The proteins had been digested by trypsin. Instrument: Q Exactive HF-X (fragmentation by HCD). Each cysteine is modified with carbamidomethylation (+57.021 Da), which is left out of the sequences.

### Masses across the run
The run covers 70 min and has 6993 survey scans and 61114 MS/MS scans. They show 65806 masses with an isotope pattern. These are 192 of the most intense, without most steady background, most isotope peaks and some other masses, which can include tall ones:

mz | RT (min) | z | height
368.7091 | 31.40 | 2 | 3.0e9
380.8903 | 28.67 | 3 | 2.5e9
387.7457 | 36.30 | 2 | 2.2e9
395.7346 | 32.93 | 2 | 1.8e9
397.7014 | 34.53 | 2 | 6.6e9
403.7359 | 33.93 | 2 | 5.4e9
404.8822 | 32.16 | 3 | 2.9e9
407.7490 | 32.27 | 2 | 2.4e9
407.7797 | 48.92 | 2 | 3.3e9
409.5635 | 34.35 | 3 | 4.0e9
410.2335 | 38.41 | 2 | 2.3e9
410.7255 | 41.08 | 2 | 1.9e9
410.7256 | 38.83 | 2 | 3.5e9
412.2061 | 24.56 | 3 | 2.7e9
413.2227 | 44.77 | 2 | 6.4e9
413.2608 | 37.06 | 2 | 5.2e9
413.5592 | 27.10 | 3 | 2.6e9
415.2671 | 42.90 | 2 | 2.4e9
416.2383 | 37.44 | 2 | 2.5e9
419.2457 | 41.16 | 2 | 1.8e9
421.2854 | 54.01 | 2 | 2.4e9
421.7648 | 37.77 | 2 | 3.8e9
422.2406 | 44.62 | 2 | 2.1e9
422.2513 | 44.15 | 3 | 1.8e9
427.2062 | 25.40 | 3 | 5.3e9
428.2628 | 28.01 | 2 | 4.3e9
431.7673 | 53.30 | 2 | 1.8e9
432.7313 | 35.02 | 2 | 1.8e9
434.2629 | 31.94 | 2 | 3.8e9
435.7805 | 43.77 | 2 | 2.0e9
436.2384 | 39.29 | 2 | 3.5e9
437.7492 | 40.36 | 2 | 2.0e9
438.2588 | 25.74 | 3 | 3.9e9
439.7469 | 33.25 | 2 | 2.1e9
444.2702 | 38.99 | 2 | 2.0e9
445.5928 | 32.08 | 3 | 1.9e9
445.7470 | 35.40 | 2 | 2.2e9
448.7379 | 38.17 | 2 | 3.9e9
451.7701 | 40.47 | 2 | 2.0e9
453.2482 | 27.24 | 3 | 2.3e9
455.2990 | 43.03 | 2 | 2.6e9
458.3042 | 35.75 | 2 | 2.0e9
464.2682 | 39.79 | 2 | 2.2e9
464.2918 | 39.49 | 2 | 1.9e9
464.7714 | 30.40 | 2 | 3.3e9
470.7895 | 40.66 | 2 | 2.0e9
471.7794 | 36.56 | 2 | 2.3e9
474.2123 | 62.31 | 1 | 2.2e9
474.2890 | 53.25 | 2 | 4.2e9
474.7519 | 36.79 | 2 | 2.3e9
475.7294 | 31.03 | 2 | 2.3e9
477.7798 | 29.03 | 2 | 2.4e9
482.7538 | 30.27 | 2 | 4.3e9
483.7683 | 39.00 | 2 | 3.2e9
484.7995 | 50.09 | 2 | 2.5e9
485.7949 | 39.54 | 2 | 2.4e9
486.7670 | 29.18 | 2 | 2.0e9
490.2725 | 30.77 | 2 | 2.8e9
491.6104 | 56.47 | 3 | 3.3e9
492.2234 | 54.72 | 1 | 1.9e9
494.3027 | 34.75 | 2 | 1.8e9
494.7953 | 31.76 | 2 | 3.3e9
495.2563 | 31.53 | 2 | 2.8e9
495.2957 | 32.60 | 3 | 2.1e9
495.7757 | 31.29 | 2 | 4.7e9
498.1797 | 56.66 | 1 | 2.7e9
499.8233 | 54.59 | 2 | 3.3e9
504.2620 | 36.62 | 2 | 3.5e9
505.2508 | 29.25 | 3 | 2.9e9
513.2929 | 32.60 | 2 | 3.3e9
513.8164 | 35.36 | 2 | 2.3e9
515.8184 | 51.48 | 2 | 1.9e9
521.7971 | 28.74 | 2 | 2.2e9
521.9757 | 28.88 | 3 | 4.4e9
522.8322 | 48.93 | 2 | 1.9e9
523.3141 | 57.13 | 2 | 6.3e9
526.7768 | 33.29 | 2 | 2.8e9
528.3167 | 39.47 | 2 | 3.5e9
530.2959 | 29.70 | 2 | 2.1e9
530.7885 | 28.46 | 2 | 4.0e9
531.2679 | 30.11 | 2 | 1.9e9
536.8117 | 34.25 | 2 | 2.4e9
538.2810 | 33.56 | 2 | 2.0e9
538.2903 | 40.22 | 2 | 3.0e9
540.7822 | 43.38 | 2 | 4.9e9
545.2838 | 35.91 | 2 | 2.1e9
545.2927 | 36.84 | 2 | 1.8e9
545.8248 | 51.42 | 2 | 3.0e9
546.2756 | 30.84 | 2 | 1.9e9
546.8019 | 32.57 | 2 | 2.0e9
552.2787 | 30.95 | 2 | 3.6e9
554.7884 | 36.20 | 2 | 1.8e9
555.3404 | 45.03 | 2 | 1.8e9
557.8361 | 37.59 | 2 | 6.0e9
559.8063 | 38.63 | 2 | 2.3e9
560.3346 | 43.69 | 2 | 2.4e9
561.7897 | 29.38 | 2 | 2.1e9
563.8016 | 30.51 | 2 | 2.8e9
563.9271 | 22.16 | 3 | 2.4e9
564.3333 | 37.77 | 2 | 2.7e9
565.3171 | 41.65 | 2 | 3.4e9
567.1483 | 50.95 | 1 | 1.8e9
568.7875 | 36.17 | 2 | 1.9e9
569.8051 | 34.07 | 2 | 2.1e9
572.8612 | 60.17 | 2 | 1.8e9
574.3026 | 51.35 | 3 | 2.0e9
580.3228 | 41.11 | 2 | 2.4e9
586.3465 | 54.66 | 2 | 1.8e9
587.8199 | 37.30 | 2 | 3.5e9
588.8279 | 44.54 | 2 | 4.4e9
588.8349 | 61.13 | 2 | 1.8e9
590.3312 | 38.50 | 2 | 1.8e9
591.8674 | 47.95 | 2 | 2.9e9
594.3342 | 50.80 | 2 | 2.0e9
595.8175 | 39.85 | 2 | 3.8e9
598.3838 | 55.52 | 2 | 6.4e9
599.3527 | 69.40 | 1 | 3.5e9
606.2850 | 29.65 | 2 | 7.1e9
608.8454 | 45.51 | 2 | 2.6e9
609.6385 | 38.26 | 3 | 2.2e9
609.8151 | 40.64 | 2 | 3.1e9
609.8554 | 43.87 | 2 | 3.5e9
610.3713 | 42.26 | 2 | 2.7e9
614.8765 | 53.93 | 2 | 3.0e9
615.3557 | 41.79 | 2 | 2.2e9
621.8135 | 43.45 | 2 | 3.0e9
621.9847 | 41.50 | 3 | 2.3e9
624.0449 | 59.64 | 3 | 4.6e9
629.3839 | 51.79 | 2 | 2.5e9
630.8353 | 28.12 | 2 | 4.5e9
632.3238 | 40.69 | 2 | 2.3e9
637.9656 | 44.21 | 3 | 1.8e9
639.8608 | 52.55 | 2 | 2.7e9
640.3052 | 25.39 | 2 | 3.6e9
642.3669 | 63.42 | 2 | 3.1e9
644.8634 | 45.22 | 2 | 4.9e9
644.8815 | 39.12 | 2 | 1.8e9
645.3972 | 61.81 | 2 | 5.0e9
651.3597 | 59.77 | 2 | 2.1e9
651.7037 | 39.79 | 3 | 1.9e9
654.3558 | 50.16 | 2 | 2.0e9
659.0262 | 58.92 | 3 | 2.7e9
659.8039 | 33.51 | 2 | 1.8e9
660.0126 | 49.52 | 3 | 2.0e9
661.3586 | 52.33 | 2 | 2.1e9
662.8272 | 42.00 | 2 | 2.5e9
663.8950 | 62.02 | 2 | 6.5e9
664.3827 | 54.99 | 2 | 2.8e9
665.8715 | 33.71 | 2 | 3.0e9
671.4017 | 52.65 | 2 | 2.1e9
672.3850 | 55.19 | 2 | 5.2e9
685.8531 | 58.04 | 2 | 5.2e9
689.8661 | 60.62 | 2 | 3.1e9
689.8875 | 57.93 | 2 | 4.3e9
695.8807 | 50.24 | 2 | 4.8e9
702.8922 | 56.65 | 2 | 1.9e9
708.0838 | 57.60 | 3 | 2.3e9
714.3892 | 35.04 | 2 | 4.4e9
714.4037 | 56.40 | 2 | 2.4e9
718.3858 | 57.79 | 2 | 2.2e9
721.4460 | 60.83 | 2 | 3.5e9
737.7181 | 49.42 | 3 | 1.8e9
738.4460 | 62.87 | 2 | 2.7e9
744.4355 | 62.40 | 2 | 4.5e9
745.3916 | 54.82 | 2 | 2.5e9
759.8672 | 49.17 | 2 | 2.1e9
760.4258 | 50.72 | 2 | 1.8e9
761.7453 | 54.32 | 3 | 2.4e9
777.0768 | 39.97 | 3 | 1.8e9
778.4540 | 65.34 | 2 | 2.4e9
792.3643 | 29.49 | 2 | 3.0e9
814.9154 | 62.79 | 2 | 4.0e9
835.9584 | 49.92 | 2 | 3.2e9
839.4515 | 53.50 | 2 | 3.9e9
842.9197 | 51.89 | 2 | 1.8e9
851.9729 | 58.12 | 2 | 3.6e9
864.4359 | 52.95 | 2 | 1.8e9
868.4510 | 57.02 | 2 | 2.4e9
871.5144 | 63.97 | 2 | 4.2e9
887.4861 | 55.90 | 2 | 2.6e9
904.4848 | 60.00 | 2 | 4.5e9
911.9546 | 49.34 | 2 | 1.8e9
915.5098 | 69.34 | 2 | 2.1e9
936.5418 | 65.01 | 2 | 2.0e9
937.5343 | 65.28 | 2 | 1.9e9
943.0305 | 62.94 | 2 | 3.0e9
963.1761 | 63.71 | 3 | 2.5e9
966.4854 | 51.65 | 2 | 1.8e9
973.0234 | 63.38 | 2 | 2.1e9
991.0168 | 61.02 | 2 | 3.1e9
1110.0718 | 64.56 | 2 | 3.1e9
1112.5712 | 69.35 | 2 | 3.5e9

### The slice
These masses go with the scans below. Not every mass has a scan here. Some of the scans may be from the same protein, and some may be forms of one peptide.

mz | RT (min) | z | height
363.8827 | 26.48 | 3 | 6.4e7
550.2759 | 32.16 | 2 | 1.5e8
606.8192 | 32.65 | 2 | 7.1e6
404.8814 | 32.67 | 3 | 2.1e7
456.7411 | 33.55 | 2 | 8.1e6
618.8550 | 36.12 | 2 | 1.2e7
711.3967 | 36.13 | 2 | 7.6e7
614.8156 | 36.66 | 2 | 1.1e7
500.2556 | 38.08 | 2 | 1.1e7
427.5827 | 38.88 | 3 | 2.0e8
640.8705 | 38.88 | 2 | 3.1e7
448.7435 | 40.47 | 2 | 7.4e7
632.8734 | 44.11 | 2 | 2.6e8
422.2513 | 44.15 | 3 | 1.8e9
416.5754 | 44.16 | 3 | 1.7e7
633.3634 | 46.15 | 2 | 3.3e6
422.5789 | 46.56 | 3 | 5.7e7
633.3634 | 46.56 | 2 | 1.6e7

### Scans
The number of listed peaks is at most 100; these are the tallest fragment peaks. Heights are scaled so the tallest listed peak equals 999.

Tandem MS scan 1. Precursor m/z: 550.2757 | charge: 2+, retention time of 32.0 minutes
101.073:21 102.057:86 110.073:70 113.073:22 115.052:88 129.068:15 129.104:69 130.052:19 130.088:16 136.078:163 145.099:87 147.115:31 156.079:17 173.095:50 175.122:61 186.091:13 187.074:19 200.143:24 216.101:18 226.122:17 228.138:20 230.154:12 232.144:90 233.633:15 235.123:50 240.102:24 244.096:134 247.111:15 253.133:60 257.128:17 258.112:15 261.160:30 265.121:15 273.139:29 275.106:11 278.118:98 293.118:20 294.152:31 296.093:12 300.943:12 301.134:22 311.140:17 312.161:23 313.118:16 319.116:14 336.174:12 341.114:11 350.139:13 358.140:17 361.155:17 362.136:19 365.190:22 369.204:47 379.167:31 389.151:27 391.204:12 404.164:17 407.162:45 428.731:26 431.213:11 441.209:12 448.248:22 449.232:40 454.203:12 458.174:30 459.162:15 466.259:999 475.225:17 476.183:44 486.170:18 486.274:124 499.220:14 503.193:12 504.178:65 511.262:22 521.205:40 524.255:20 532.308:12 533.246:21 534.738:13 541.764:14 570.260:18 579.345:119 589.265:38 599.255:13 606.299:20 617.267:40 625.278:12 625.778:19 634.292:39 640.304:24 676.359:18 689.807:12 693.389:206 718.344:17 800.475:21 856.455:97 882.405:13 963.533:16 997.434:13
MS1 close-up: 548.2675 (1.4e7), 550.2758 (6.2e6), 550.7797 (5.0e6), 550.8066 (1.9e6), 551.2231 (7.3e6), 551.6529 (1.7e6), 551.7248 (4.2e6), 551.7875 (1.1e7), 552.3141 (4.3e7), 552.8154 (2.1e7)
Marked peaks:
| m/z | ion |
|---|---|
| 175.12 | y(1) |
| 232.14 | y(2) |
| 369.20 | y(3) |
| 466.26 | y(4) |
| 579.35 | y(5) |
| 693.39 | y(6) |
| 856.46 | y(7) |
| 428.73 | y(7)^2+ |
| 115.05 | b(2) |
| 244.10 | b(3) |
| 407.16 | b(4) |
| 521.21 | b(5) |
| 634.29 | b(6) |
| 448.25 | y(4)-H2O |
| 449.23 | y(4)-NH3 |
| 676.36 | y(6)-NH3 |
| 389.15 | b(4)-H2O |
| 503.19 | b(5)-H2O |
| 504.18 | b(5)-NH3 |
| 617.27 | b(6)-NH3 |
| 216.10 | a(3) |
| 379.17 | a(4) |
| 606.30 | a(6) |
| 541.76 | precursor-NH3^2+ |
| 187.07 | int GE |
| 200.14 | int NI-CO |
| 228.14 | int NI |
| 235.12 | int PH |
| 265.12 | int EY-CO |
| 275.11 | int EY-H2O |
| 278.12 | int YN |
| 293.12 | int EY |
| 350.14 | int GEY |
| 391.20 | int YNI |
| 102.06 | imm. E |
| 110.07 | imm. H |
| 136.08 | imm. Y |
Proposed sequence: GGEYNIPHGR (99%)

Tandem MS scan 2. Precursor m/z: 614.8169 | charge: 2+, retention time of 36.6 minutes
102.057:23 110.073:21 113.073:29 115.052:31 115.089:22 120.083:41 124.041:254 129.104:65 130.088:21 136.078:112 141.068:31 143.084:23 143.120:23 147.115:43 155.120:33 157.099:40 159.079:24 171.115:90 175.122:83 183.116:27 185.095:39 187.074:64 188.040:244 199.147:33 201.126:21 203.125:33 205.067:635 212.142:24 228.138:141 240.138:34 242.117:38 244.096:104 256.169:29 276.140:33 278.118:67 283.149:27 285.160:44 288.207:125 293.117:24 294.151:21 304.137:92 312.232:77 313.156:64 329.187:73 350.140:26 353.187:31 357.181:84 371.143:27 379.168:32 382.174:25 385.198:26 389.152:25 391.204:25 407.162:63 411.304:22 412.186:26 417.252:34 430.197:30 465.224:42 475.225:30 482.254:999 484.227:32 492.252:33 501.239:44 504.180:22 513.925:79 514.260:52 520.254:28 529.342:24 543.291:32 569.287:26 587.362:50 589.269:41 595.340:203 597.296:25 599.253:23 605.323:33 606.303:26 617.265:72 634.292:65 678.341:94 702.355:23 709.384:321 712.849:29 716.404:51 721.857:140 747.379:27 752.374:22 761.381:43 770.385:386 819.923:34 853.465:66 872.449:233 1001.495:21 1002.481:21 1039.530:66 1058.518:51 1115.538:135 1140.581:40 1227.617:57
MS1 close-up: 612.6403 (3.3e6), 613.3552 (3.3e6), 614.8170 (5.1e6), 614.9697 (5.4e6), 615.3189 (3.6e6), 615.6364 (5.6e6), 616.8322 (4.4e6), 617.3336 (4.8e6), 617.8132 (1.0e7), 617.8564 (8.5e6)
Marked peaks:
| m/z | ion |
|---|---|
| 175.12 | y(1) |
| 385.20 | y(3) |
| 482.25 | y(4) |
| 595.34 | y(5) |
| 709.38 | y(6) |
| 872.45 | y(7) |
| 1001.50 | y(8) |
| 1058.52 | y(9) |
| 1115.54 | y(10) |
| 171.12 | b(2) |
| 228.14 | b(3) |
| 357.18 | b(4) |
| 634.29 | b(6) |
| 747.38 | b(7) |
| 465.22 | y(4)-NH3 |
| 617.27 | b(6)-NH3 |
| 143.12 | a(2) |
| 329.19 | a(4) |
| 606.30 | precursor-NH3^2+ |
| 244.10 | int GGE |
| 350.14 | int GEY |
| 389.15 | int EYN-H2O |
| 391.20 | int YNI |
| 407.16 | int EYN |
| 102.06 | imm. E |
| 110.07 | imm. H |
| 136.08 | imm. Y |
Proposed sequence: IGGEYNIPH(ox)GR (70%); alternatively none of these (30%)

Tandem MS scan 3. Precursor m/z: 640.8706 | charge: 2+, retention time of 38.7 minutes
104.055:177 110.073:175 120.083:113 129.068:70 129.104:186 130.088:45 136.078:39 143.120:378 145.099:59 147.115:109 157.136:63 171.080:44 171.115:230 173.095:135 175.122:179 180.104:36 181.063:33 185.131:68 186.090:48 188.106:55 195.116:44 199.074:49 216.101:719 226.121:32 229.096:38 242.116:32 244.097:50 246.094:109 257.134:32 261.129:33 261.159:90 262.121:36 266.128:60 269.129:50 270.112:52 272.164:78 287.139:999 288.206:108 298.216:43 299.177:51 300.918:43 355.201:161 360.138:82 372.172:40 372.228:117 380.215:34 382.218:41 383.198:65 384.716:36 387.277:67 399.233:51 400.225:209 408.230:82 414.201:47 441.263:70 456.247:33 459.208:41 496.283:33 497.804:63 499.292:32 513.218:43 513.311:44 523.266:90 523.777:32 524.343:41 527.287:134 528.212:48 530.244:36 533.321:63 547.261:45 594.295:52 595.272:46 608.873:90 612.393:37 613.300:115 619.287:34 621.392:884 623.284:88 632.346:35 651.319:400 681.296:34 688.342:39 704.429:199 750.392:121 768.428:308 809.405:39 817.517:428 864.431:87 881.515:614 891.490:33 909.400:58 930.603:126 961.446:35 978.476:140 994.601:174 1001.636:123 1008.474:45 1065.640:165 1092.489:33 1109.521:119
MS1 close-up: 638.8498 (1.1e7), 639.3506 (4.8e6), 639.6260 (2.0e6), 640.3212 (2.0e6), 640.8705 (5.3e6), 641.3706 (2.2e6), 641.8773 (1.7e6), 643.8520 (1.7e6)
Marked peaks:
| m/z | ion |
|---|---|
| 175.12 | y(1) |
| 288.21 | y(2) |
| 387.28 | y(3) |
| 524.34 | y(4) |
| 621.39 | y(5) |
| 768.43 | y(6) |
| 384.72 | y(6)^2+ |
| 881.52 | y(7) |
| 441.26 | y(7)^2+ |
| 994.60 | y(8) |
| 497.80 | y(8)^2+ |
| 1065.64 | y(9) |
| 533.32 | y(9)^2+ |
| 216.10 | b(2) |
| 287.14 | b(3) |
| 400.23 | b(4) |
| 513.31 | b(5) |
| 704.43 | y(6)-CH4SO |
| 817.52 | y(7)-CH4SO |
| 930.60 | y(8)-CH4SO |
| 1001.64 | y(9)-CH4SO |
| 199.07 | b(2)-NH3 |
| 269.13 | b(3)-H2O |
| 270.11 | b(3)-NH3 |
| 382.22 | b(4)-H2O |
| 383.20 | b(4)-NH3 |
| 496.28 | b(5)-NH3 |
| 188.11 | a(2) |
| 372.23 | a(4) |
| 608.87 | precursor-CH4SO^2+ |
| 157.14 | int AI-CO |
| 185.13 | int AI |
| 186.09 | int NA |
| 261.13 | int LM(ox) |
| 298.22 | int AIL |
| 299.18 | int NAI |
| 104.06 | imm. M |
| 110.07 | imm. H |
Proposed sequence: TNAILM(ox)PHVIR (99%)

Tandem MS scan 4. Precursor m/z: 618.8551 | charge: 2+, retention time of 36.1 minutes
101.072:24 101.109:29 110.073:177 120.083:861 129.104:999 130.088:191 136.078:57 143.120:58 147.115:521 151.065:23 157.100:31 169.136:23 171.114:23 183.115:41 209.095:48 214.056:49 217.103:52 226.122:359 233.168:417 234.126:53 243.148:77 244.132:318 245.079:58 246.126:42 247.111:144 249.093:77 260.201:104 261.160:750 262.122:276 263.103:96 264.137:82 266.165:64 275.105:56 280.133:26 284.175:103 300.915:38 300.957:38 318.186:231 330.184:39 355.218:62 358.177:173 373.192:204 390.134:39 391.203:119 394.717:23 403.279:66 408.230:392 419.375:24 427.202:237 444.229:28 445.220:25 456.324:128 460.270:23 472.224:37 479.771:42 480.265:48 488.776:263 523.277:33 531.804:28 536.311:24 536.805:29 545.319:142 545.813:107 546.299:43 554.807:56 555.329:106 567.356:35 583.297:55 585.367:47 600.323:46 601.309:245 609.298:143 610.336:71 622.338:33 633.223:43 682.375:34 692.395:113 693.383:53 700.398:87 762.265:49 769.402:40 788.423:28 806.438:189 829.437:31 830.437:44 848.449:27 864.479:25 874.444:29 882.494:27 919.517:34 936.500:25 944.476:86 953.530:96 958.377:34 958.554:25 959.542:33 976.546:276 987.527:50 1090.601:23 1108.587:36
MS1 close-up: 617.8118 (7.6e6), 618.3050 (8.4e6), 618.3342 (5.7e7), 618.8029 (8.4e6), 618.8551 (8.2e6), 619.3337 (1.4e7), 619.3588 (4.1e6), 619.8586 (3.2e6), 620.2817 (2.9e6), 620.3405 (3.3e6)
Marked peaks:
| m/z | ion |
|---|---|
| 147.12 | y(1) |
| 284.18 | y(2) |
| 355.22 | y(3) |
| 555.33 | y(5) |
| 692.40 | y(6) |
| 806.44 | y(7) |
| 919.52 | y(8) |
| 460.27 | y(8)^2+ |
| 976.55 | y(9) |
| 488.78 | y(9)^2+ |
| 261.16 | b(2) |
| 318.19 | b(3) |
| 545.32 | b(5) |
| 682.38 | b(6) |
| 769.40 | b(7) |
| 882.49 | b(8) |
| 953.53 | b(9) |
| 1090.60 | b(10) |
| 129.10 | y(1)-H2O |
| 130.09 | y(1)-NH3 |
| 266.17 | y(2)-H2O |
| 788.42 | y(7)-H2O |
| 394.72 | y(7)-H2O^2+ |
| 479.77 | y(9)-H2O^2+ |
| 480.27 | y(9)-NH3^2+ |
| 536.31 | y(10)-H2O^2+ |
| 536.81 | y(10)-NH3^2+ |
| 243.15 | b(2)-H2O |
| 864.48 | b(8)-H2O |
| 936.50 | b(9)-NH3 |
| 233.17 | a(2) |
| 610.34 | precursor-NH3^2+ |
| 143.12 | int LG-CO |
| 171.11 | int LG |
| 101.11 | imm. K |
| 110.07 | imm. H |
| 120.08 | imm. F |
Proposed sequence: FLGINHSIAHK (70%); alternatively FLGINHSLAHK (30%)

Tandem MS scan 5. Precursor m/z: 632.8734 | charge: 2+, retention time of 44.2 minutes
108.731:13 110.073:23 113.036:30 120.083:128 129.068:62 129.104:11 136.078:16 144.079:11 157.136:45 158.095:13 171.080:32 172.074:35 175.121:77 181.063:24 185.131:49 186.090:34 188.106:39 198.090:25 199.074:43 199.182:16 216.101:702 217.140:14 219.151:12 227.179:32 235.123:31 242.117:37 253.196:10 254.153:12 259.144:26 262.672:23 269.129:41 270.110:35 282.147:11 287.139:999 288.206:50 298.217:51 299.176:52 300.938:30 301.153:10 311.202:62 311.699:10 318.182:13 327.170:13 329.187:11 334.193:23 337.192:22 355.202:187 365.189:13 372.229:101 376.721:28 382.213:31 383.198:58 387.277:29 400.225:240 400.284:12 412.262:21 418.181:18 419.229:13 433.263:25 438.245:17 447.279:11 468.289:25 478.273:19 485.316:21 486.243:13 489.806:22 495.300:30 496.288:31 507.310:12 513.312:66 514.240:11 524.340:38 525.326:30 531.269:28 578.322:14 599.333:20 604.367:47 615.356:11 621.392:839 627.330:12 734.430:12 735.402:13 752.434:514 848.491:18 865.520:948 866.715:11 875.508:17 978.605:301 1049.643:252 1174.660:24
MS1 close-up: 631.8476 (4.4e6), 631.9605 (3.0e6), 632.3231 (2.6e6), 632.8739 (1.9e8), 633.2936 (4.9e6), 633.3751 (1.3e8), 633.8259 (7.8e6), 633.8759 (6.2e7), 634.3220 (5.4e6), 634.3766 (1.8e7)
Relative to scan 3, the neutral mass is about 15.99 Da lighter. Shared peaks include scan 3's b(3), b(4), b(5), y(1), y(2), y(3), y(4) and y(5). Shifted by that mass, divided by the ion's charge: that scan's y(6) to 752.43, y(6)^2+ to 376.72, y(7) to 865.52, y(7)^2+ to 433.26, y(8) to 978.61.
Marked peaks:
| m/z | ion |
|---|---|
| 175.12 | y(1) |
| 288.21 | y(2) |
| 387.28 | y(3) |
| 524.34 | y(4) |
| 621.39 | y(5) |
| 311.20 | y(5)^2+ |
| 752.43 | y(6) |
| 376.72 | y(6)^2+ |
| 865.52 | y(7) |
| 433.26 | y(7)^2+ |
| 978.61 | y(8) |
| 489.81 | y(8)^2+ |
| 1049.64 | y(9) |
| 525.33 | y(9)^2+ |
| 216.10 | b(2) |
| 287.14 | b(3) |
| 400.23 | b(4) |
| 513.31 | b(5) |
| 158.10 | y(1)-NH3 |
| 507.31 | y(4)-NH3 |
| 604.37 | y(5)-NH3 |
| 735.40 | y(6)-NH3 |
| 848.49 | y(7)-NH3 |
| 198.09 | b(2)-H2O |
| 199.07 | b(2)-NH3 |
| 269.13 | b(3)-H2O |
| 270.11 | b(3)-NH3 |
| 382.21 | b(4)-H2O |
| 383.20 | b(4)-NH3 |
| 495.30 | b(5)-H2O |
| 496.29 | b(5)-NH3 |
| 627.33 | b(6)-NH3 |
| 188.11 | a(2) |
| 259.14 | a(3) |
| 372.23 | a(4) |
| 485.32 | a(5) |
| 157.14 | int AI-CO |
| 185.13 | int AI |
| 186.09 | int NA |
| 199.18 | int IL-CO |
| 227.18 | int IL |
| 235.12 | int PH |
| 298.22 | int AIL |
| 299.18 | int NAI |
| 334.19 | int PHV |
| 412.26 | int NAIL |
| 447.28 | int PHVI |
| 110.07 | imm. H |
Proposed sequence: TNAILMPHVIR (99%)

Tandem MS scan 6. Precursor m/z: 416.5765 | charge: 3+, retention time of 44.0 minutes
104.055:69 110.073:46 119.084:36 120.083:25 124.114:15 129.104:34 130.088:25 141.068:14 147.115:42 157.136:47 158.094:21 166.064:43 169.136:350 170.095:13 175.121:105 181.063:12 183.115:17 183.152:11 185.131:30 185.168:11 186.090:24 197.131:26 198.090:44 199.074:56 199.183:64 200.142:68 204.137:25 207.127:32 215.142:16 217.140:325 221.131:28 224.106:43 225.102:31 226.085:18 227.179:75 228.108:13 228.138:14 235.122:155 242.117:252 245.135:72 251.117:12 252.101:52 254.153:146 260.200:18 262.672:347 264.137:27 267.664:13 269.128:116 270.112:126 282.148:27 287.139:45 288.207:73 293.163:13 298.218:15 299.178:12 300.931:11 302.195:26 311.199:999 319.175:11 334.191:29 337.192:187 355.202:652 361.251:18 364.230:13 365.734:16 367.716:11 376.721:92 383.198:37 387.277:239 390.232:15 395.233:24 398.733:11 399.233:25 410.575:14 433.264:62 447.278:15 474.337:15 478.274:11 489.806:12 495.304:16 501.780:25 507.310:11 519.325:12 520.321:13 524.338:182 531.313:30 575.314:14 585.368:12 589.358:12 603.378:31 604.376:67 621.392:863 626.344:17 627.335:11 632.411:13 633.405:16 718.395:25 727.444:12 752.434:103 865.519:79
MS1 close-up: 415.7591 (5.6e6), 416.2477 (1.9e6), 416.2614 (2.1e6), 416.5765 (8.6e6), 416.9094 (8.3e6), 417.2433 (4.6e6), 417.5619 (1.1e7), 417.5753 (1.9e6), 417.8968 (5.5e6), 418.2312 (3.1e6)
Relative to scan 5, this peptide measures about 17.02 Da lighter. The peaks in common include that scan's y(4), y(5), y(5)^2+, y(6), y(6)^2+, y(7), y(7)^2+ and y(8)^2+. Shifted by that mass: that scan's b(2) to 199.07, b(3) to 270.11, b(4) to 383.20.
Marked peaks:
| m/z | ion |
|---|---|
| 175.12 | y(1) |
| 288.21 | y(2) |
| 387.28 | y(3) |
| 524.34 | y(4) |
| 262.67 | y(4)^2+ |
| 621.39 | y(5) |
| 311.20 | y(5)^2+ |
| 752.43 | y(6) |
| 376.72 | y(6)^2+ |
| 865.52 | y(7) |
| 433.26 | y(7)^2+ |
| 489.81 | y(8)^2+ |
| 199.07 | b(2) |
| 270.11 | b(3) |
| 383.20 | b(4) |
| 158.09 | y(1)-NH3 |
| 507.31 | y(4)-NH3 |
| 181.06 | b(2)-H2O |
| 252.10 | b(3)-H2O |
| 478.27 | b(5)-H2O |
| 242.12 | a(3) |
| 355.20 | a(4) |
| 410.58 | precursor-H2O^3+ |
| 157.14 | int AI-CO |
| 185.13 | int AI |
| 199.18 | int IL-CO |
| 207.13 | int PH-CO |
| 217.14 | int LM-CO |
| 227.18 | int IL |
| 235.12 | int PH |
| 245.14 | int LM |
| 282.15 | int N(-nh3)AI |
| 298.22 | int AIL |
| 334.19 | int PHV |
| 395.23 | int N(-nh3)AIL |
| 447.28 | int PHVI |
| 104.06 | imm. M |
| 110.07 | imm. H |
Proposed sequence: TN(-nh3)AILMPHVIR (70%); alternatively none of these (30%)

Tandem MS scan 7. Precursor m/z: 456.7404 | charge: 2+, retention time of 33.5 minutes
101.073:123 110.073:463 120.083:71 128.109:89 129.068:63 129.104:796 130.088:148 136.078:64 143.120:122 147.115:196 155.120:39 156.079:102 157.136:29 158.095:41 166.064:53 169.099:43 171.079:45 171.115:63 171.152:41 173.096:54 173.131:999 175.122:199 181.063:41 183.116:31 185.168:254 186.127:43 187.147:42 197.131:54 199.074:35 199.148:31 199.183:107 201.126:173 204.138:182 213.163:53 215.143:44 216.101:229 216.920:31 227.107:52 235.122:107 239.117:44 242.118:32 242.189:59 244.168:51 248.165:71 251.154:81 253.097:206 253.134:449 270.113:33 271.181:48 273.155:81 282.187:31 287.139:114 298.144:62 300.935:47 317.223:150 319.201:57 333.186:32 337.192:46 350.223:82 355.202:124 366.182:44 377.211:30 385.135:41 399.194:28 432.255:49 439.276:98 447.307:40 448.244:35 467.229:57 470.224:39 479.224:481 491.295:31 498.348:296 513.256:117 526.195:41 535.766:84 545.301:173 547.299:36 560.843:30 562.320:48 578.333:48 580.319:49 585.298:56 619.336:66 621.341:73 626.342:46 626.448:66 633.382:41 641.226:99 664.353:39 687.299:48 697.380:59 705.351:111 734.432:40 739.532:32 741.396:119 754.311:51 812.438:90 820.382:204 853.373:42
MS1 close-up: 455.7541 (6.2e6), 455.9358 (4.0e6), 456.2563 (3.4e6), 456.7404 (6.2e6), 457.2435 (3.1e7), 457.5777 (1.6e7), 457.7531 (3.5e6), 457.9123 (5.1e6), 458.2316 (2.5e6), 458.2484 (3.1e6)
Against scan 3, the neutral mass is about 368.26 Da lighter. Recurring here: that scan's b(2) and b(3). Moved by the same mass: that scan's y(4) to 156.08 (y(1) here), y(5) to 253.13 (y(2) here), y(7) to 513.26 (y(4) here), y(8) to 626.34 (y(5) here), y(9) to 697.38 (y(6) here).
Marked peaks:
| m/z | ion |
|---|---|
| 156.08 | y(1) |
| 253.13 | y(2) |
| 513.26 | y(4) |
| 626.34 | y(5) |
| 697.38 | y(6) |
| 216.10 | b(2) |
| 287.14 | b(3) |
| 235.12 | y(2)-H2O |
| 633.38 | y(6)-CH4SO |
| 199.07 | b(2)-NH3 |
| 270.11 | b(3)-NH3 |
| 110.07 | imm. H |
Proposed sequence: TNAILM(ox)PH (65%); alternatively none of these (35%)

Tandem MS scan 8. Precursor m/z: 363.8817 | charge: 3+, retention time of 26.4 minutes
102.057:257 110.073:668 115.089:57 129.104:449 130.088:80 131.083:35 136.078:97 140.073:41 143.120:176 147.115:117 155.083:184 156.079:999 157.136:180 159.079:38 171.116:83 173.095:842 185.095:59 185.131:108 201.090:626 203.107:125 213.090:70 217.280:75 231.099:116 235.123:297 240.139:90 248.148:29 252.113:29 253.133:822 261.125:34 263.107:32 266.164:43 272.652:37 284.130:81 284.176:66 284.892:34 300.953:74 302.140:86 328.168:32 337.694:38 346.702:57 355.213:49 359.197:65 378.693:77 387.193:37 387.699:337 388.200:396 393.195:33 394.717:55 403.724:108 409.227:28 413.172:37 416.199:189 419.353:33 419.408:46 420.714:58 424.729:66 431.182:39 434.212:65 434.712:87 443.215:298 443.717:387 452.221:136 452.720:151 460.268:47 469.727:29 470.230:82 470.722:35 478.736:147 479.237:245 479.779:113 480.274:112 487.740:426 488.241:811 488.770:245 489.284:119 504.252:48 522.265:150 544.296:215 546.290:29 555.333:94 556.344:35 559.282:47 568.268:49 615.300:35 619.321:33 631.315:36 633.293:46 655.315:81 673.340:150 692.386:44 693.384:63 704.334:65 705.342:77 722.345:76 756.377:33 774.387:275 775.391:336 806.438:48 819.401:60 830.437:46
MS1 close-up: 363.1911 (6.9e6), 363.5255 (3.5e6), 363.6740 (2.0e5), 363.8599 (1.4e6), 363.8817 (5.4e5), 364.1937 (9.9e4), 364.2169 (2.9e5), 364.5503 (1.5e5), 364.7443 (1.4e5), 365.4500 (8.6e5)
Marked peaks:
| m/z | ion |
|---|---|
| 147.12 | y(1) |
| 284.18 | y(2) |
| 355.21 | y(3) |
| 555.33 | y(5) |
| 692.39 | y(6) |
| 346.70 | y(6)^2+ |
| 806.44 | y(7) |
| 460.27 | y(8)^2+ |
| 488.77 | y(9)^2+ |
| 171.12 | b(2) |
| 403.72 | b(8)^2+ |
| 129.10 | y(1)-H2O |
| 130.09 | y(1)-NH3 |
| 266.16 | y(2)-H2O |
| 337.69 | y(6)-H2O^2+ |
| 394.72 | y(7)-H2O^2+ |
| 479.78 | y(9)-H2O^2+ |
| 143.12 | a(2) |
| 110.07 | imm. H |
Proposed sequence: LGINHSIAHK (60%); alternatively LGINHSLAHK (25%)

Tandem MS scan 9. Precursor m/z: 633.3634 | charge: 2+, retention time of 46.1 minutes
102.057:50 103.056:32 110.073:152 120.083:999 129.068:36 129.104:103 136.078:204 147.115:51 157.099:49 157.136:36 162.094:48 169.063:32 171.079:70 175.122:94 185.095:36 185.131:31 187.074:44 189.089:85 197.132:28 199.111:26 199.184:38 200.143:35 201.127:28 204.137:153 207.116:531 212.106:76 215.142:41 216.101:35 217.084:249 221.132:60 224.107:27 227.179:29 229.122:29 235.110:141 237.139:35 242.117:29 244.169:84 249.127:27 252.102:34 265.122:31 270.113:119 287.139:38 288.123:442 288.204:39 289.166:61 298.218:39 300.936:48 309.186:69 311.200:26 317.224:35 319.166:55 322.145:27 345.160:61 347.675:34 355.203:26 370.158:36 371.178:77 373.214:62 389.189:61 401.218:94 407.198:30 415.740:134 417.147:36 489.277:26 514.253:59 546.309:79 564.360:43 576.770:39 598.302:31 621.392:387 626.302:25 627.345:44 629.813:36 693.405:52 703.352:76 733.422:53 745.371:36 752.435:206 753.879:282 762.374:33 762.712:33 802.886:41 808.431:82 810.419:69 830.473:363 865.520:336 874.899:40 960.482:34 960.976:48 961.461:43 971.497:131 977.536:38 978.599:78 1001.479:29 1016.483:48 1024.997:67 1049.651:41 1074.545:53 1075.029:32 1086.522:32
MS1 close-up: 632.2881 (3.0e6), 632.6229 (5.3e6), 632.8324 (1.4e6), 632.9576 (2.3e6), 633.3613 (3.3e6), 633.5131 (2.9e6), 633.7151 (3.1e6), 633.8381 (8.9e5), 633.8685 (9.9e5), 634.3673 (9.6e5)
Against scan 5, the neutral mass is about 0.98 Da heavier. Shared peaks include that scan's y(1), y(2), y(5), y(5)^2+, y(6), y(7), y(8) and y(9). Moved by the same mass: scan 5's b(2) to 217.08, b(3) to 288.12.
Marked peaks:
| m/z | ion |
|---|---|
| 175.12 | y(1) |
| 288.20 | y(2) |
| 621.39 | y(5) |
| 311.20 | y(5)^2+ |
| 752.44 | y(6) |
| 865.52 | y(7) |
| 978.60 | y(8) |
| 1049.65 | y(9) |
| 217.08 | b(2) |
| 288.12 | b(3) |
| 546.31 | b(10)^2+ |
| 270.11 | b(3)-H2O |
| 189.09 | a(2) |
| 298.22 | int AIL |
| 110.07 | imm. H |
Proposed sequence: TN(deam)AILMPHVIR (99%)

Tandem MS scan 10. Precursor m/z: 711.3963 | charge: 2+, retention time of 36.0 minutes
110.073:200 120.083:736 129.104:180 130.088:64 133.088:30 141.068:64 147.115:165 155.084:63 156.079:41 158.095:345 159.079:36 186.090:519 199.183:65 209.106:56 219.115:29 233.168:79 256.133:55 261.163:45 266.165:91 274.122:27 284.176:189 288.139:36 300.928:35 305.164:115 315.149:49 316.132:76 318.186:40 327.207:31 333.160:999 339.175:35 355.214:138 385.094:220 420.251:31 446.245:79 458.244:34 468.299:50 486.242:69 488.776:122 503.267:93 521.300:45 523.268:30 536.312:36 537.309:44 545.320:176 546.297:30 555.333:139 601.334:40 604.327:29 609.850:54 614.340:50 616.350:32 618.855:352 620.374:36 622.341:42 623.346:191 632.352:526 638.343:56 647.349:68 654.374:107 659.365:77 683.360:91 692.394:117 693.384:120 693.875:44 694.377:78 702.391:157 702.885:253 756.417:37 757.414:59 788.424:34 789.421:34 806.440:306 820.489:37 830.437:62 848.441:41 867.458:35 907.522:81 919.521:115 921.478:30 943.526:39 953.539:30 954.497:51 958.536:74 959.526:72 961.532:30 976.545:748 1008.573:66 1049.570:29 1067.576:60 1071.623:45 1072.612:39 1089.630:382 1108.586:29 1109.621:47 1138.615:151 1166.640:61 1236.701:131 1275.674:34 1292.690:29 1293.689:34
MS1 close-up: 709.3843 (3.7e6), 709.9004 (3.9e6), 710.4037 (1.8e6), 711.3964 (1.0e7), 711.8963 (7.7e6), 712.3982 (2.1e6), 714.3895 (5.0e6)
Marked peaks:
| m/z | ion |
|---|---|
| 147.12 | y(1) |
| 284.18 | y(2) |
| 355.21 | y(3) |
| 468.30 | y(4) |
| 555.33 | y(5) |
| 692.39 | y(6) |
| 806.44 | y(7) |
| 919.52 | y(8) |
| 976.55 | y(9) |
| 488.78 | y(9)^2+ |
| 1089.63 | y(10) |
| 545.32 | y(10)^2+ |
| 1236.70 | y(11) |
| 618.86 | y(11)^2+ |
| 654.37 | y(12)^2+ |
| 186.09 | b(2) |
| 333.16 | b(3) |
| 446.25 | b(4) |
| 503.27 | b(5) |
| 616.35 | b(6) |
| 867.46 | b(8) |
| 954.50 | b(9) |
| 1067.58 | b(10) |
| 1138.62 | b(11) |
| 1275.67 | b(12) |
| 638.34 | b(12)^2+ |
| 129.10 | y(1)-H2O |
| 130.09 | y(1)-NH3 |
| 266.17 | y(2)-H2O |
| 788.42 | y(7)-H2O |
| 958.54 | y(9)-H2O |
| 959.53 | y(9)-NH3 |
| 1071.62 | y(10)-H2O |
| 1072.61 | y(10)-NH3 |
| 536.31 | y(10)-H2O^2+ |
| 609.85 | y(11)-H2O^2+ |
| 315.15 | b(3)-H2O |
| 316.13 | b(3)-NH3 |
| 486.24 | b(5)-NH3 |
| 1049.57 | b(10)-H2O |
| 158.10 | a(2) |
| 305.16 | a(3) |
| 702.39 | precursor-H2O^2+ |
| 702.89 | precursor-NH3^2+ |
| 209.11 | int AH |
| 219.12 | int AF |
| 233.17 | int FL-CO |
| 261.16 | int FL |
| 318.19 | int FLG |
| 110.07 | imm. H |
| 120.08 | imm. F |
| 789.42 | y(7)-H2O isotope |
Proposed sequence: NAFLGINHSIAHK (70%); alternatively NAFLGINHSLAHK (30%)

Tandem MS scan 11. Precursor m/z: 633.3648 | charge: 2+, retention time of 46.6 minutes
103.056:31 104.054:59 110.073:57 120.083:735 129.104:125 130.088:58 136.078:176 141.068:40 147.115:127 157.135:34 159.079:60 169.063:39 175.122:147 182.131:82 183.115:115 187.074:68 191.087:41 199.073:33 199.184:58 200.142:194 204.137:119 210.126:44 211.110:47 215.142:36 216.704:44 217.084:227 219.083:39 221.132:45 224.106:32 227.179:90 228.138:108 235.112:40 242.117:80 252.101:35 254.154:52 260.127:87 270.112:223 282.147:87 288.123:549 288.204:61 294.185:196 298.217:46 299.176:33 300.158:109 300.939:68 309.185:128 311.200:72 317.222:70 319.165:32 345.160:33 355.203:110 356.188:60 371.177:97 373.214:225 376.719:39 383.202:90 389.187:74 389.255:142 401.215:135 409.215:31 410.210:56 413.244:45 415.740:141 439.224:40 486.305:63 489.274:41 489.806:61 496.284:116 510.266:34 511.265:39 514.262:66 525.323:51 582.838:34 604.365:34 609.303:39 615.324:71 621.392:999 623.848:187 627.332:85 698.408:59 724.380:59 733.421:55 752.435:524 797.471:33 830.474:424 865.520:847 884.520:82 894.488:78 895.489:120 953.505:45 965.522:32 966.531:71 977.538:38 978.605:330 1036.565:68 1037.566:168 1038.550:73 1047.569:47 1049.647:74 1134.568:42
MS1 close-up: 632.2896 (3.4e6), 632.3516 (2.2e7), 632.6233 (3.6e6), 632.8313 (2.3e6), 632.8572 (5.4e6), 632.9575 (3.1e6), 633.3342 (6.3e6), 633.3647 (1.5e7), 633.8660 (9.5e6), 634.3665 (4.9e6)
The same precursor as scan 9 and at about the same time. The peaks in common include that scan's y(1), y(2), y(5), y(5)^2+, y(6), y(7), y(8) and y(9).
Marked peaks:
| m/z | ion |
|---|---|
| 175.12 | y(1) |
| 288.20 | y(2) |
| 621.39 | y(5) |
| 311.20 | y(5)^2+ |
| 752.44 | y(6) |
| 376.72 | y(6)^2+ |
| 865.52 | y(7) |
| 978.61 | y(8) |
| 489.81 | y(8)^2+ |
| 1049.65 | y(9) |
| 525.32 | y(9)^2+ |
| 582.84 | y(10)^2+ |
| 217.08 | b(2) |
| 288.12 | b(3) |
| 604.37 | y(5)-NH3 |
| 199.07 | b(2)-H2O |
| 270.11 | b(3)-H2O |
| 383.20 | b(4)-H2O |
| 496.28 | b(5)-H2O |
| 627.33 | b(6)-H2O |
| 724.38 | b(7)-H2O |
| 260.13 | a(3) |
| 159.08 | int N(deam)A-CO |
| 187.07 | int N(deam)A |
| 199.18 | int IL-CO |
| 227.18 | int IL |
| 298.22 | int AIL |
| 300.16 | int N(deam)AI |
| 413.24 | int N(deam)AIL |
| 104.05 | imm. M |
| 110.07 | imm. H |
Proposed sequence: TN(deam)AILMPHVIR (99%)

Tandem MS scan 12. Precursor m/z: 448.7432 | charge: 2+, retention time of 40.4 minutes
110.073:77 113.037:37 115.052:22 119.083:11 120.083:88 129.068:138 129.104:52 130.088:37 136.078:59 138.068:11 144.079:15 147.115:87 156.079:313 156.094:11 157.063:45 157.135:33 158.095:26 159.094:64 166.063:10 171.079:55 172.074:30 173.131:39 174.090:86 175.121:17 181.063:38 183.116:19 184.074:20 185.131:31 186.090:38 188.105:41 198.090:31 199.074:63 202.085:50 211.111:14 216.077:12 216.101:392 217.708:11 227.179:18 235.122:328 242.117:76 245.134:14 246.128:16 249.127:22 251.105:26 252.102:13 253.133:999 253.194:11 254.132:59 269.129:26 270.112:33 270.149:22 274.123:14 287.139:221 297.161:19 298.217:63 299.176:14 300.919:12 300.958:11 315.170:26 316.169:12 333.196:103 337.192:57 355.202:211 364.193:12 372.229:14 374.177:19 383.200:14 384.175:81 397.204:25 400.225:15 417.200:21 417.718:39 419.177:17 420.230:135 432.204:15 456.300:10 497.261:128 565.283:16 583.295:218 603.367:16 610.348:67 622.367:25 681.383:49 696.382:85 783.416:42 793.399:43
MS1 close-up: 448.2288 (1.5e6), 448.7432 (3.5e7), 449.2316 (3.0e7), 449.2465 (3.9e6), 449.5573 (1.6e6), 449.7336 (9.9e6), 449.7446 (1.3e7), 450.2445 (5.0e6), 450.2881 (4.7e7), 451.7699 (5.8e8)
Against scan 5, the neutral mass is about 368.26 Da lighter. The peaks in common include scan 5's b(2), b(3) and b(4). Shifted by that mass: scan 5's y(4) to 156.08 (y(1) here), y(5) to 253.13 (y(2) here), y(6) to 384.18 (y(3) here), y(7) to 497.26 (y(4) here), y(8) to 610.35 (y(5) here).
Marked peaks:
| m/z | ion |
|---|---|
| 156.08 | y(1) |
| 253.13 | y(2) |
| 384.18 | y(3) |
| 497.26 | y(4) |
| 610.35 | y(5) |
| 681.38 | y(6) |
| 216.10 | b(2) |
| 287.14 | b(3) |
| 400.23 | b(4) |
| 138.07 | y(1)-H2O |
| 235.12 | y(2)-H2O |
| 198.09 | b(2)-H2O |
| 199.07 | b(2)-NH3 |
| 269.13 | b(3)-H2O |
| 270.11 | b(3)-NH3 |
| 383.20 | b(4)-NH3 |
| 188.11 | a(2) |
| 372.23 | a(4) |
| 157.14 | int AI-CO |
| 158.10 | int NA-CO |
| 185.13 | int AI |
| 186.09 | int NA |
| 227.18 | int IL |
| 245.13 | int LM |
| 298.22 | int AIL |
| 299.18 | int NAI |
| 110.07 | imm. H |
Proposed sequence: TNAILMPH (99%)

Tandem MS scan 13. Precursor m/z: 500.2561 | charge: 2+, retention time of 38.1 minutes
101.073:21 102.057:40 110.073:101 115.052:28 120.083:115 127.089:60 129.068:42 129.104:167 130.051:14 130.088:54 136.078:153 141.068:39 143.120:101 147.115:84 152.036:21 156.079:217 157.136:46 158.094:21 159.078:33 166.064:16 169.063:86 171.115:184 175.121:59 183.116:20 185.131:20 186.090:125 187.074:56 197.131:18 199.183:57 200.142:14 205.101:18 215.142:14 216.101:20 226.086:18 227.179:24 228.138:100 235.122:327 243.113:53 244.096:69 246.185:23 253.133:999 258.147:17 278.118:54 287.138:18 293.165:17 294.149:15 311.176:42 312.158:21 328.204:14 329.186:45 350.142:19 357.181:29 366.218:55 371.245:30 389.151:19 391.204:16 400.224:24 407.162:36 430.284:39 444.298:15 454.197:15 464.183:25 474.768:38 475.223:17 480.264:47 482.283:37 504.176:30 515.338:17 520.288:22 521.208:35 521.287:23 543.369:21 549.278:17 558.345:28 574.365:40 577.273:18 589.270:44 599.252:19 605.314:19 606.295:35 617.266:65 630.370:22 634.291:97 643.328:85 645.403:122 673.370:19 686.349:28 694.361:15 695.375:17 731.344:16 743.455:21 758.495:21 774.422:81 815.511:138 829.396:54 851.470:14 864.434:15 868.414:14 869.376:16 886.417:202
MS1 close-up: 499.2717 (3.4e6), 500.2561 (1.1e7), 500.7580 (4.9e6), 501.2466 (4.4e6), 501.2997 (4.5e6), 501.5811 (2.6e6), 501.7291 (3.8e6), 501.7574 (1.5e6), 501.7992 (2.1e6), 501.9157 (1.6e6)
Marked peaks:
| m/z | ion |
|---|---|
| 156.08 | y(1) |
| 253.13 | y(2) |
| 366.22 | y(3) |
| 480.26 | y(4) |
| 643.33 | y(5) |
| 829.40 | y(7) |
| 886.42 | y(8) |
| 171.12 | b(2) |
| 228.14 | b(3) |
| 357.18 | b(4) |
| 634.29 | b(6) |
| 235.12 | y(2)-H2O |
| 868.41 | y(8)-H2O |
| 617.27 | b(6)-NH3 |
| 143.12 | a(2) |
| 200.14 | a(3) |
| 329.19 | a(4) |
| 606.30 | a(6) |
| 115.05 | int GG |
| 159.08 | int GE-CO |
| 169.06 | int GE-H2O |
| 187.07 | int GE |
| 226.09 | int GGE-H2O |
| 244.10 | int GGE |
| 278.12 | int YN |
| 350.14 | int GEY |
| 389.15 | int EYN-H2O |
| 391.20 | int YNI |
| 407.16 | int EYN |
| 464.18 | int GEYN |
| 102.06 | imm. E |
| 110.07 | imm. H |
| 136.08 | imm. Y |
Proposed sequence: IGGEYNIPH (99%)

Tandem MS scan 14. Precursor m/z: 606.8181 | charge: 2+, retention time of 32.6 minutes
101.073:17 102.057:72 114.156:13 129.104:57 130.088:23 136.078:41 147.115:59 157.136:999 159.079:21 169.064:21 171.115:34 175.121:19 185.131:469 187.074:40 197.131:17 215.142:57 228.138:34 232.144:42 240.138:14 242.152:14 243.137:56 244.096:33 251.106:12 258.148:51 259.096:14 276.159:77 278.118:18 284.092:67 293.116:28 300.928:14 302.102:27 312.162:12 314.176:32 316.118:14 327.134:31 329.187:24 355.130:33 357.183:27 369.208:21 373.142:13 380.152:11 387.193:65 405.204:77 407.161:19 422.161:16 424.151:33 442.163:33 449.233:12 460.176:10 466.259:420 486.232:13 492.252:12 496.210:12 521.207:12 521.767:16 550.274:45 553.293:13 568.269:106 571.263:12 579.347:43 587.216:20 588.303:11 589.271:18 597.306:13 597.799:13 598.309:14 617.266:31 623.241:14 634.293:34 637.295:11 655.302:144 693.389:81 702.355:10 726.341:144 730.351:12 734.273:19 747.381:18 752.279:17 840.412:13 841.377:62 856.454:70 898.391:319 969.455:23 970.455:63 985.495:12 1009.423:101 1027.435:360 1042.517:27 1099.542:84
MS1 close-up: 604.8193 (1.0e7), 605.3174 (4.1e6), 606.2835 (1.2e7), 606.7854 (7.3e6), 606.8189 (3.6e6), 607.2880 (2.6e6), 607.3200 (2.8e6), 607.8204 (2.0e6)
Against scan 1, the neutral mass is about 113.08 Da heavier. Shared peaks include scan 1's y(1), y(2), y(3), y(4), y(5), y(6) and y(7). Moved by the same mass: that scan's b(2) to 228.14 (b(3) here), b(3) to 357.18 (b(4) here), b(5) to 634.29 (b(6) here), b(6) to 747.38 (b(7) here).
Marked peaks:
| m/z | ion |
|---|---|
| 175.12 | y(1) |
| 232.14 | y(2) |
| 369.21 | y(3) |
| 466.26 | y(4) |
| 579.35 | y(5) |
| 693.39 | y(6) |
| 856.45 | y(7) |
| 985.50 | y(8) |
| 1042.52 | y(9) |
| 521.77 | y(9)^2+ |
| 1099.54 | y(10) |
| 550.27 | y(10)^2+ |
| 171.12 | b(2) |
| 228.14 | b(3) |
| 357.18 | b(4) |
| 634.29 | b(6) |
| 747.38 | b(7) |
| 449.23 | y(4)-NH3 |
| 617.27 | b(6)-NH3 |
| 730.35 | b(7)-NH3 |
| 329.19 | a(4) |
| 598.31 | precursor-NH3^2+ |
| 244.10 | int GGE |
| 407.16 | int EYN |
| 102.06 | imm. E |
| 136.08 | imm. Y |
Proposed sequence: IGGEYNIPHGR (99%)
Apparently also in the isolation window: ALEGDASYEEK, 2+, precursor 606.28. Ions: y(1) 147.12, b(2) 185.13, y(2) 276.16, b(3) 314.18, y(3) 405.20, y(4) 568.27, y(5) 655.30, y(6) 726.34, y(8) 898.39, y(9) 1027.44

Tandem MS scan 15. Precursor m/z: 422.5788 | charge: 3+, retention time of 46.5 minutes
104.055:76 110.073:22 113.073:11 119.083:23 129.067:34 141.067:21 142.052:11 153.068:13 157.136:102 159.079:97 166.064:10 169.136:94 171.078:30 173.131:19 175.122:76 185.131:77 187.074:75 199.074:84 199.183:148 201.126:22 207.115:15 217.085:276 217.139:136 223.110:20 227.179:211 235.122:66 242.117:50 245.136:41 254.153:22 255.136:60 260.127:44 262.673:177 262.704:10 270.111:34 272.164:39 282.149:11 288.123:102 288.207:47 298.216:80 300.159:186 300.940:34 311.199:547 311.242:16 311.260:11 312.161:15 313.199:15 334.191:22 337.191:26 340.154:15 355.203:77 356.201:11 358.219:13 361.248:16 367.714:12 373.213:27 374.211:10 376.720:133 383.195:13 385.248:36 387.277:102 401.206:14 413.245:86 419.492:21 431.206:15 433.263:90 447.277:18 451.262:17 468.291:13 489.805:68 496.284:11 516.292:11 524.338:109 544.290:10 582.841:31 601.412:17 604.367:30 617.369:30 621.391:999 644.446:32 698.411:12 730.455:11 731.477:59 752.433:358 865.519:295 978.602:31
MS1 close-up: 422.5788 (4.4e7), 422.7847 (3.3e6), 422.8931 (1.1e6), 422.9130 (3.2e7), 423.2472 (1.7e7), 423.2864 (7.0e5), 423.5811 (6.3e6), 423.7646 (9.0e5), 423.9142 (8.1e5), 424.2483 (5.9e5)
Same neutral mass as scan 11, in a different charge state and at about the same time. Shared peaks include that scan's y(5), y(5)^2+, y(6), y(6)^2+, y(7), y(8), y(8)^2+ and y(10)^2+.
Marked peaks:
| m/z | ion |
|---|---|
| 175.12 | y(1) |
| 288.21 | y(2) |
| 387.28 | y(3) |
| 524.34 | y(4) |
| 262.67 | y(4)^2+ |
| 621.39 | y(5) |
| 311.20 | y(5)^2+ |
| 752.43 | y(6) |
| 376.72 | y(6)^2+ |
| 865.52 | y(7) |
| 433.26 | y(7)^2+ |
| 978.60 | y(8) |
| 489.81 | y(8)^2+ |
| 582.84 | y(10)^2+ |
| 217.09 | b(2) |
| 288.12 | b(3) |
| 401.21 | b(4) |
| 604.37 | y(5)-NH3 |
| 199.07 | b(2)-H2O |
| 270.11 | b(3)-H2O |
| 383.20 | b(4)-H2O |
| 496.28 | b(5)-H2O |
| 260.13 | a(3) |
| 373.21 | a(4) |
| 157.14 | int AI-CO |
| 159.08 | int N(deam)A-CO |
| 185.13 | int AI |
| 187.07 | int N(deam)A |
| 199.18 | int IL-CO |
| 217.14 | int LM-CO |
| 227.18 | int IL |
| 235.12 | int PH |
| 245.14 | int LM |
| 298.22 | int AIL |
| 300.16 | int N(deam)AI |
| 334.19 | int PHV |
| 358.22 | int ILM |
| 413.25 | int N(deam)AIL |
| 447.28 | int PHVI |
| 104.06 | imm. M |
| 110.07 | imm. H |
Proposed sequence: TN(deam)AILMPHVIR (99%)

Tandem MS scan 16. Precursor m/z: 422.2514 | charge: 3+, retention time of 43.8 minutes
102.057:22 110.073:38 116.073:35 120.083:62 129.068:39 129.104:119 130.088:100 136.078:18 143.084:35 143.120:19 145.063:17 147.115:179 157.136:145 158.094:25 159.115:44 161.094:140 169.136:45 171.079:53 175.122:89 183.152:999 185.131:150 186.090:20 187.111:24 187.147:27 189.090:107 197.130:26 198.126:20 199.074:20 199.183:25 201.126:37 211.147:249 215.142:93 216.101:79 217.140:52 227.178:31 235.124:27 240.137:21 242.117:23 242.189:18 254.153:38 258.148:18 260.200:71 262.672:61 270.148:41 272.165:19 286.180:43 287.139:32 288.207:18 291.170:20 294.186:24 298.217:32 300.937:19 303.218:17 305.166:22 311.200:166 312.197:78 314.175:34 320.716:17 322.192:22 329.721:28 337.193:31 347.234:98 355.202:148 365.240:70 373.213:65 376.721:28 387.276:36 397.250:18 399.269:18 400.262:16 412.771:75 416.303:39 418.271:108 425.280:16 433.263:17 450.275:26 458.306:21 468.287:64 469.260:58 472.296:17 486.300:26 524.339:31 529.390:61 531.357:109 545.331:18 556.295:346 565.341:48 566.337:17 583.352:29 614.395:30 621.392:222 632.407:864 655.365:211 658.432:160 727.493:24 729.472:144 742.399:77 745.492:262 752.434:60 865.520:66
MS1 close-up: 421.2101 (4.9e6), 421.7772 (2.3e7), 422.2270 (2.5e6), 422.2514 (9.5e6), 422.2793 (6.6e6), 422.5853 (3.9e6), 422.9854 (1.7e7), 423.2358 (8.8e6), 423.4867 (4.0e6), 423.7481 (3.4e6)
The same neutral mass as scan 5, in a different charge state and at about the same time. Recurring here: scan 5's y(3), y(4), y(5), y(5)^2+, y(6), y(6)^2+, y(7) and y(7)^2+.
Marked peaks:
| m/z | ion |
|---|---|
| 175.12 | y(1) |
| 288.21 | y(2) |
| 387.28 | y(3) |
| 524.34 | y(4) |
| 262.67 | y(4)^2+ |
| 621.39 | y(5) |
| 311.20 | y(5)^2+ |
| 752.43 | y(6) |
| 376.72 | y(6)^2+ |
| 865.52 | y(7) |
| 433.26 | y(7)^2+ |
| 216.10 | b(2) |
| 287.14 | b(3) |
| 158.09 | y(1)-NH3 |
| 199.07 | b(2)-NH3 |
| 110.07 | imm. H |
Proposed sequence: TNAILMPHVIR (90%)
Apparently also in the isolation window: PITLASIK, 2+, precursor 421.78. Ions: y(1) 147.12, b(2) 211.15, y(2) 260.20, b(3) 312.20, y(3) 347.23, y(4) 418.27, b(4) 425.28, y(5) 531.36, b(6) 583.35, y(6) 632.41, y(7) 745.49

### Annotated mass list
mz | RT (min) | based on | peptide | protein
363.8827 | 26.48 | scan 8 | LGINHSIAHK (I or L uncertain) | Aldehyde-alcohol dehydrogenase (A0A2R8A1J6)
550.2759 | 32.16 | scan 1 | GGEYNIPHGR | Aldehyde-alcohol dehydrogenase (A0A2R8A1J6)
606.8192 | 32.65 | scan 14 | IGGEYNIPHGR | Aldehyde-alcohol dehydrogenase (A0A2R8A1J6)
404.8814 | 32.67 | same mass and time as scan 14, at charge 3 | IGGEYNIPHGR | Aldehyde-alcohol dehydrogenase (A0A2R8A1J6)
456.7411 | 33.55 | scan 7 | TNAILM(ox)PH (uncertain) | Aldehyde-alcohol dehydrogenase (A0A2R8A1J6), if the peptide is right
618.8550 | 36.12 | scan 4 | FLGINHSIAHK (I or L uncertain) | Aldehyde-alcohol dehydrogenase (A0A2R8A1J6)
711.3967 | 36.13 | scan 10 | NAFLGINHSIAHK (I or L uncertain) | Aldehyde-alcohol dehydrogenase (A0A2R8A1J6)
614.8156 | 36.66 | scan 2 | IGGEYNIPH(ox)GR (uncertain) | Aldehyde-alcohol dehydrogenase (A0A2R8A1J6), if the peptide is right
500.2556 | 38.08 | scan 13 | IGGEYNIPH | Aldehyde-alcohol dehydrogenase (A0A2R8A1J6)
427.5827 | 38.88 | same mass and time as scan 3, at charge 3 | TNAILM(ox)PHVIR | Aldehyde-alcohol dehydrogenase (A0A2R8A1J6)
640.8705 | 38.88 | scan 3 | TNAILM(ox)PHVIR | Aldehyde-alcohol dehydrogenase (A0A2R8A1J6)
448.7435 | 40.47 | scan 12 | TNAILMPH | Aldehyde-alcohol dehydrogenase (A0A2R8A1J6)
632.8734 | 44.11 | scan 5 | TNAILMPHVIR | Aldehyde-alcohol dehydrogenase (A0A2R8A1J6)
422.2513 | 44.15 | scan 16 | TNAILMPHVIR | Aldehyde-alcohol dehydrogenase (A0A2R8A1J6)
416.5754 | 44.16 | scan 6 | TN(-nh3)AILMPHVIR (uncertain) | Aldehyde-alcohol dehydrogenase (A0A2R8A1J6), if the peptide is right
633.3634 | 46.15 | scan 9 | TN(deam)AILMPHVIR | Aldehyde-alcohol dehydrogenase (A0A2R8A1J6)
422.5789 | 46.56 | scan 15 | TN(deam)AILMPHVIR | Aldehyde-alcohol dehydrogenase (A0A2R8A1J6)
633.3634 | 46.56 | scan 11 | TN(deam)AILMPHVIR | Aldehyde-alcohol dehydrogenase (A0A2R8A1J6)

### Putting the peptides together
- Scans 1, 3, 4, 5, 8, 9, 10, 11, 12, 13, 14, 15 and 16: 8 peptides of Aldehyde-alcohol dehydrogenase (CKN69_12380, A0A2R8A1J6). These scans cover residues 721-755 of its 867 residues. Scans 2, 6 and 7 may belong here too.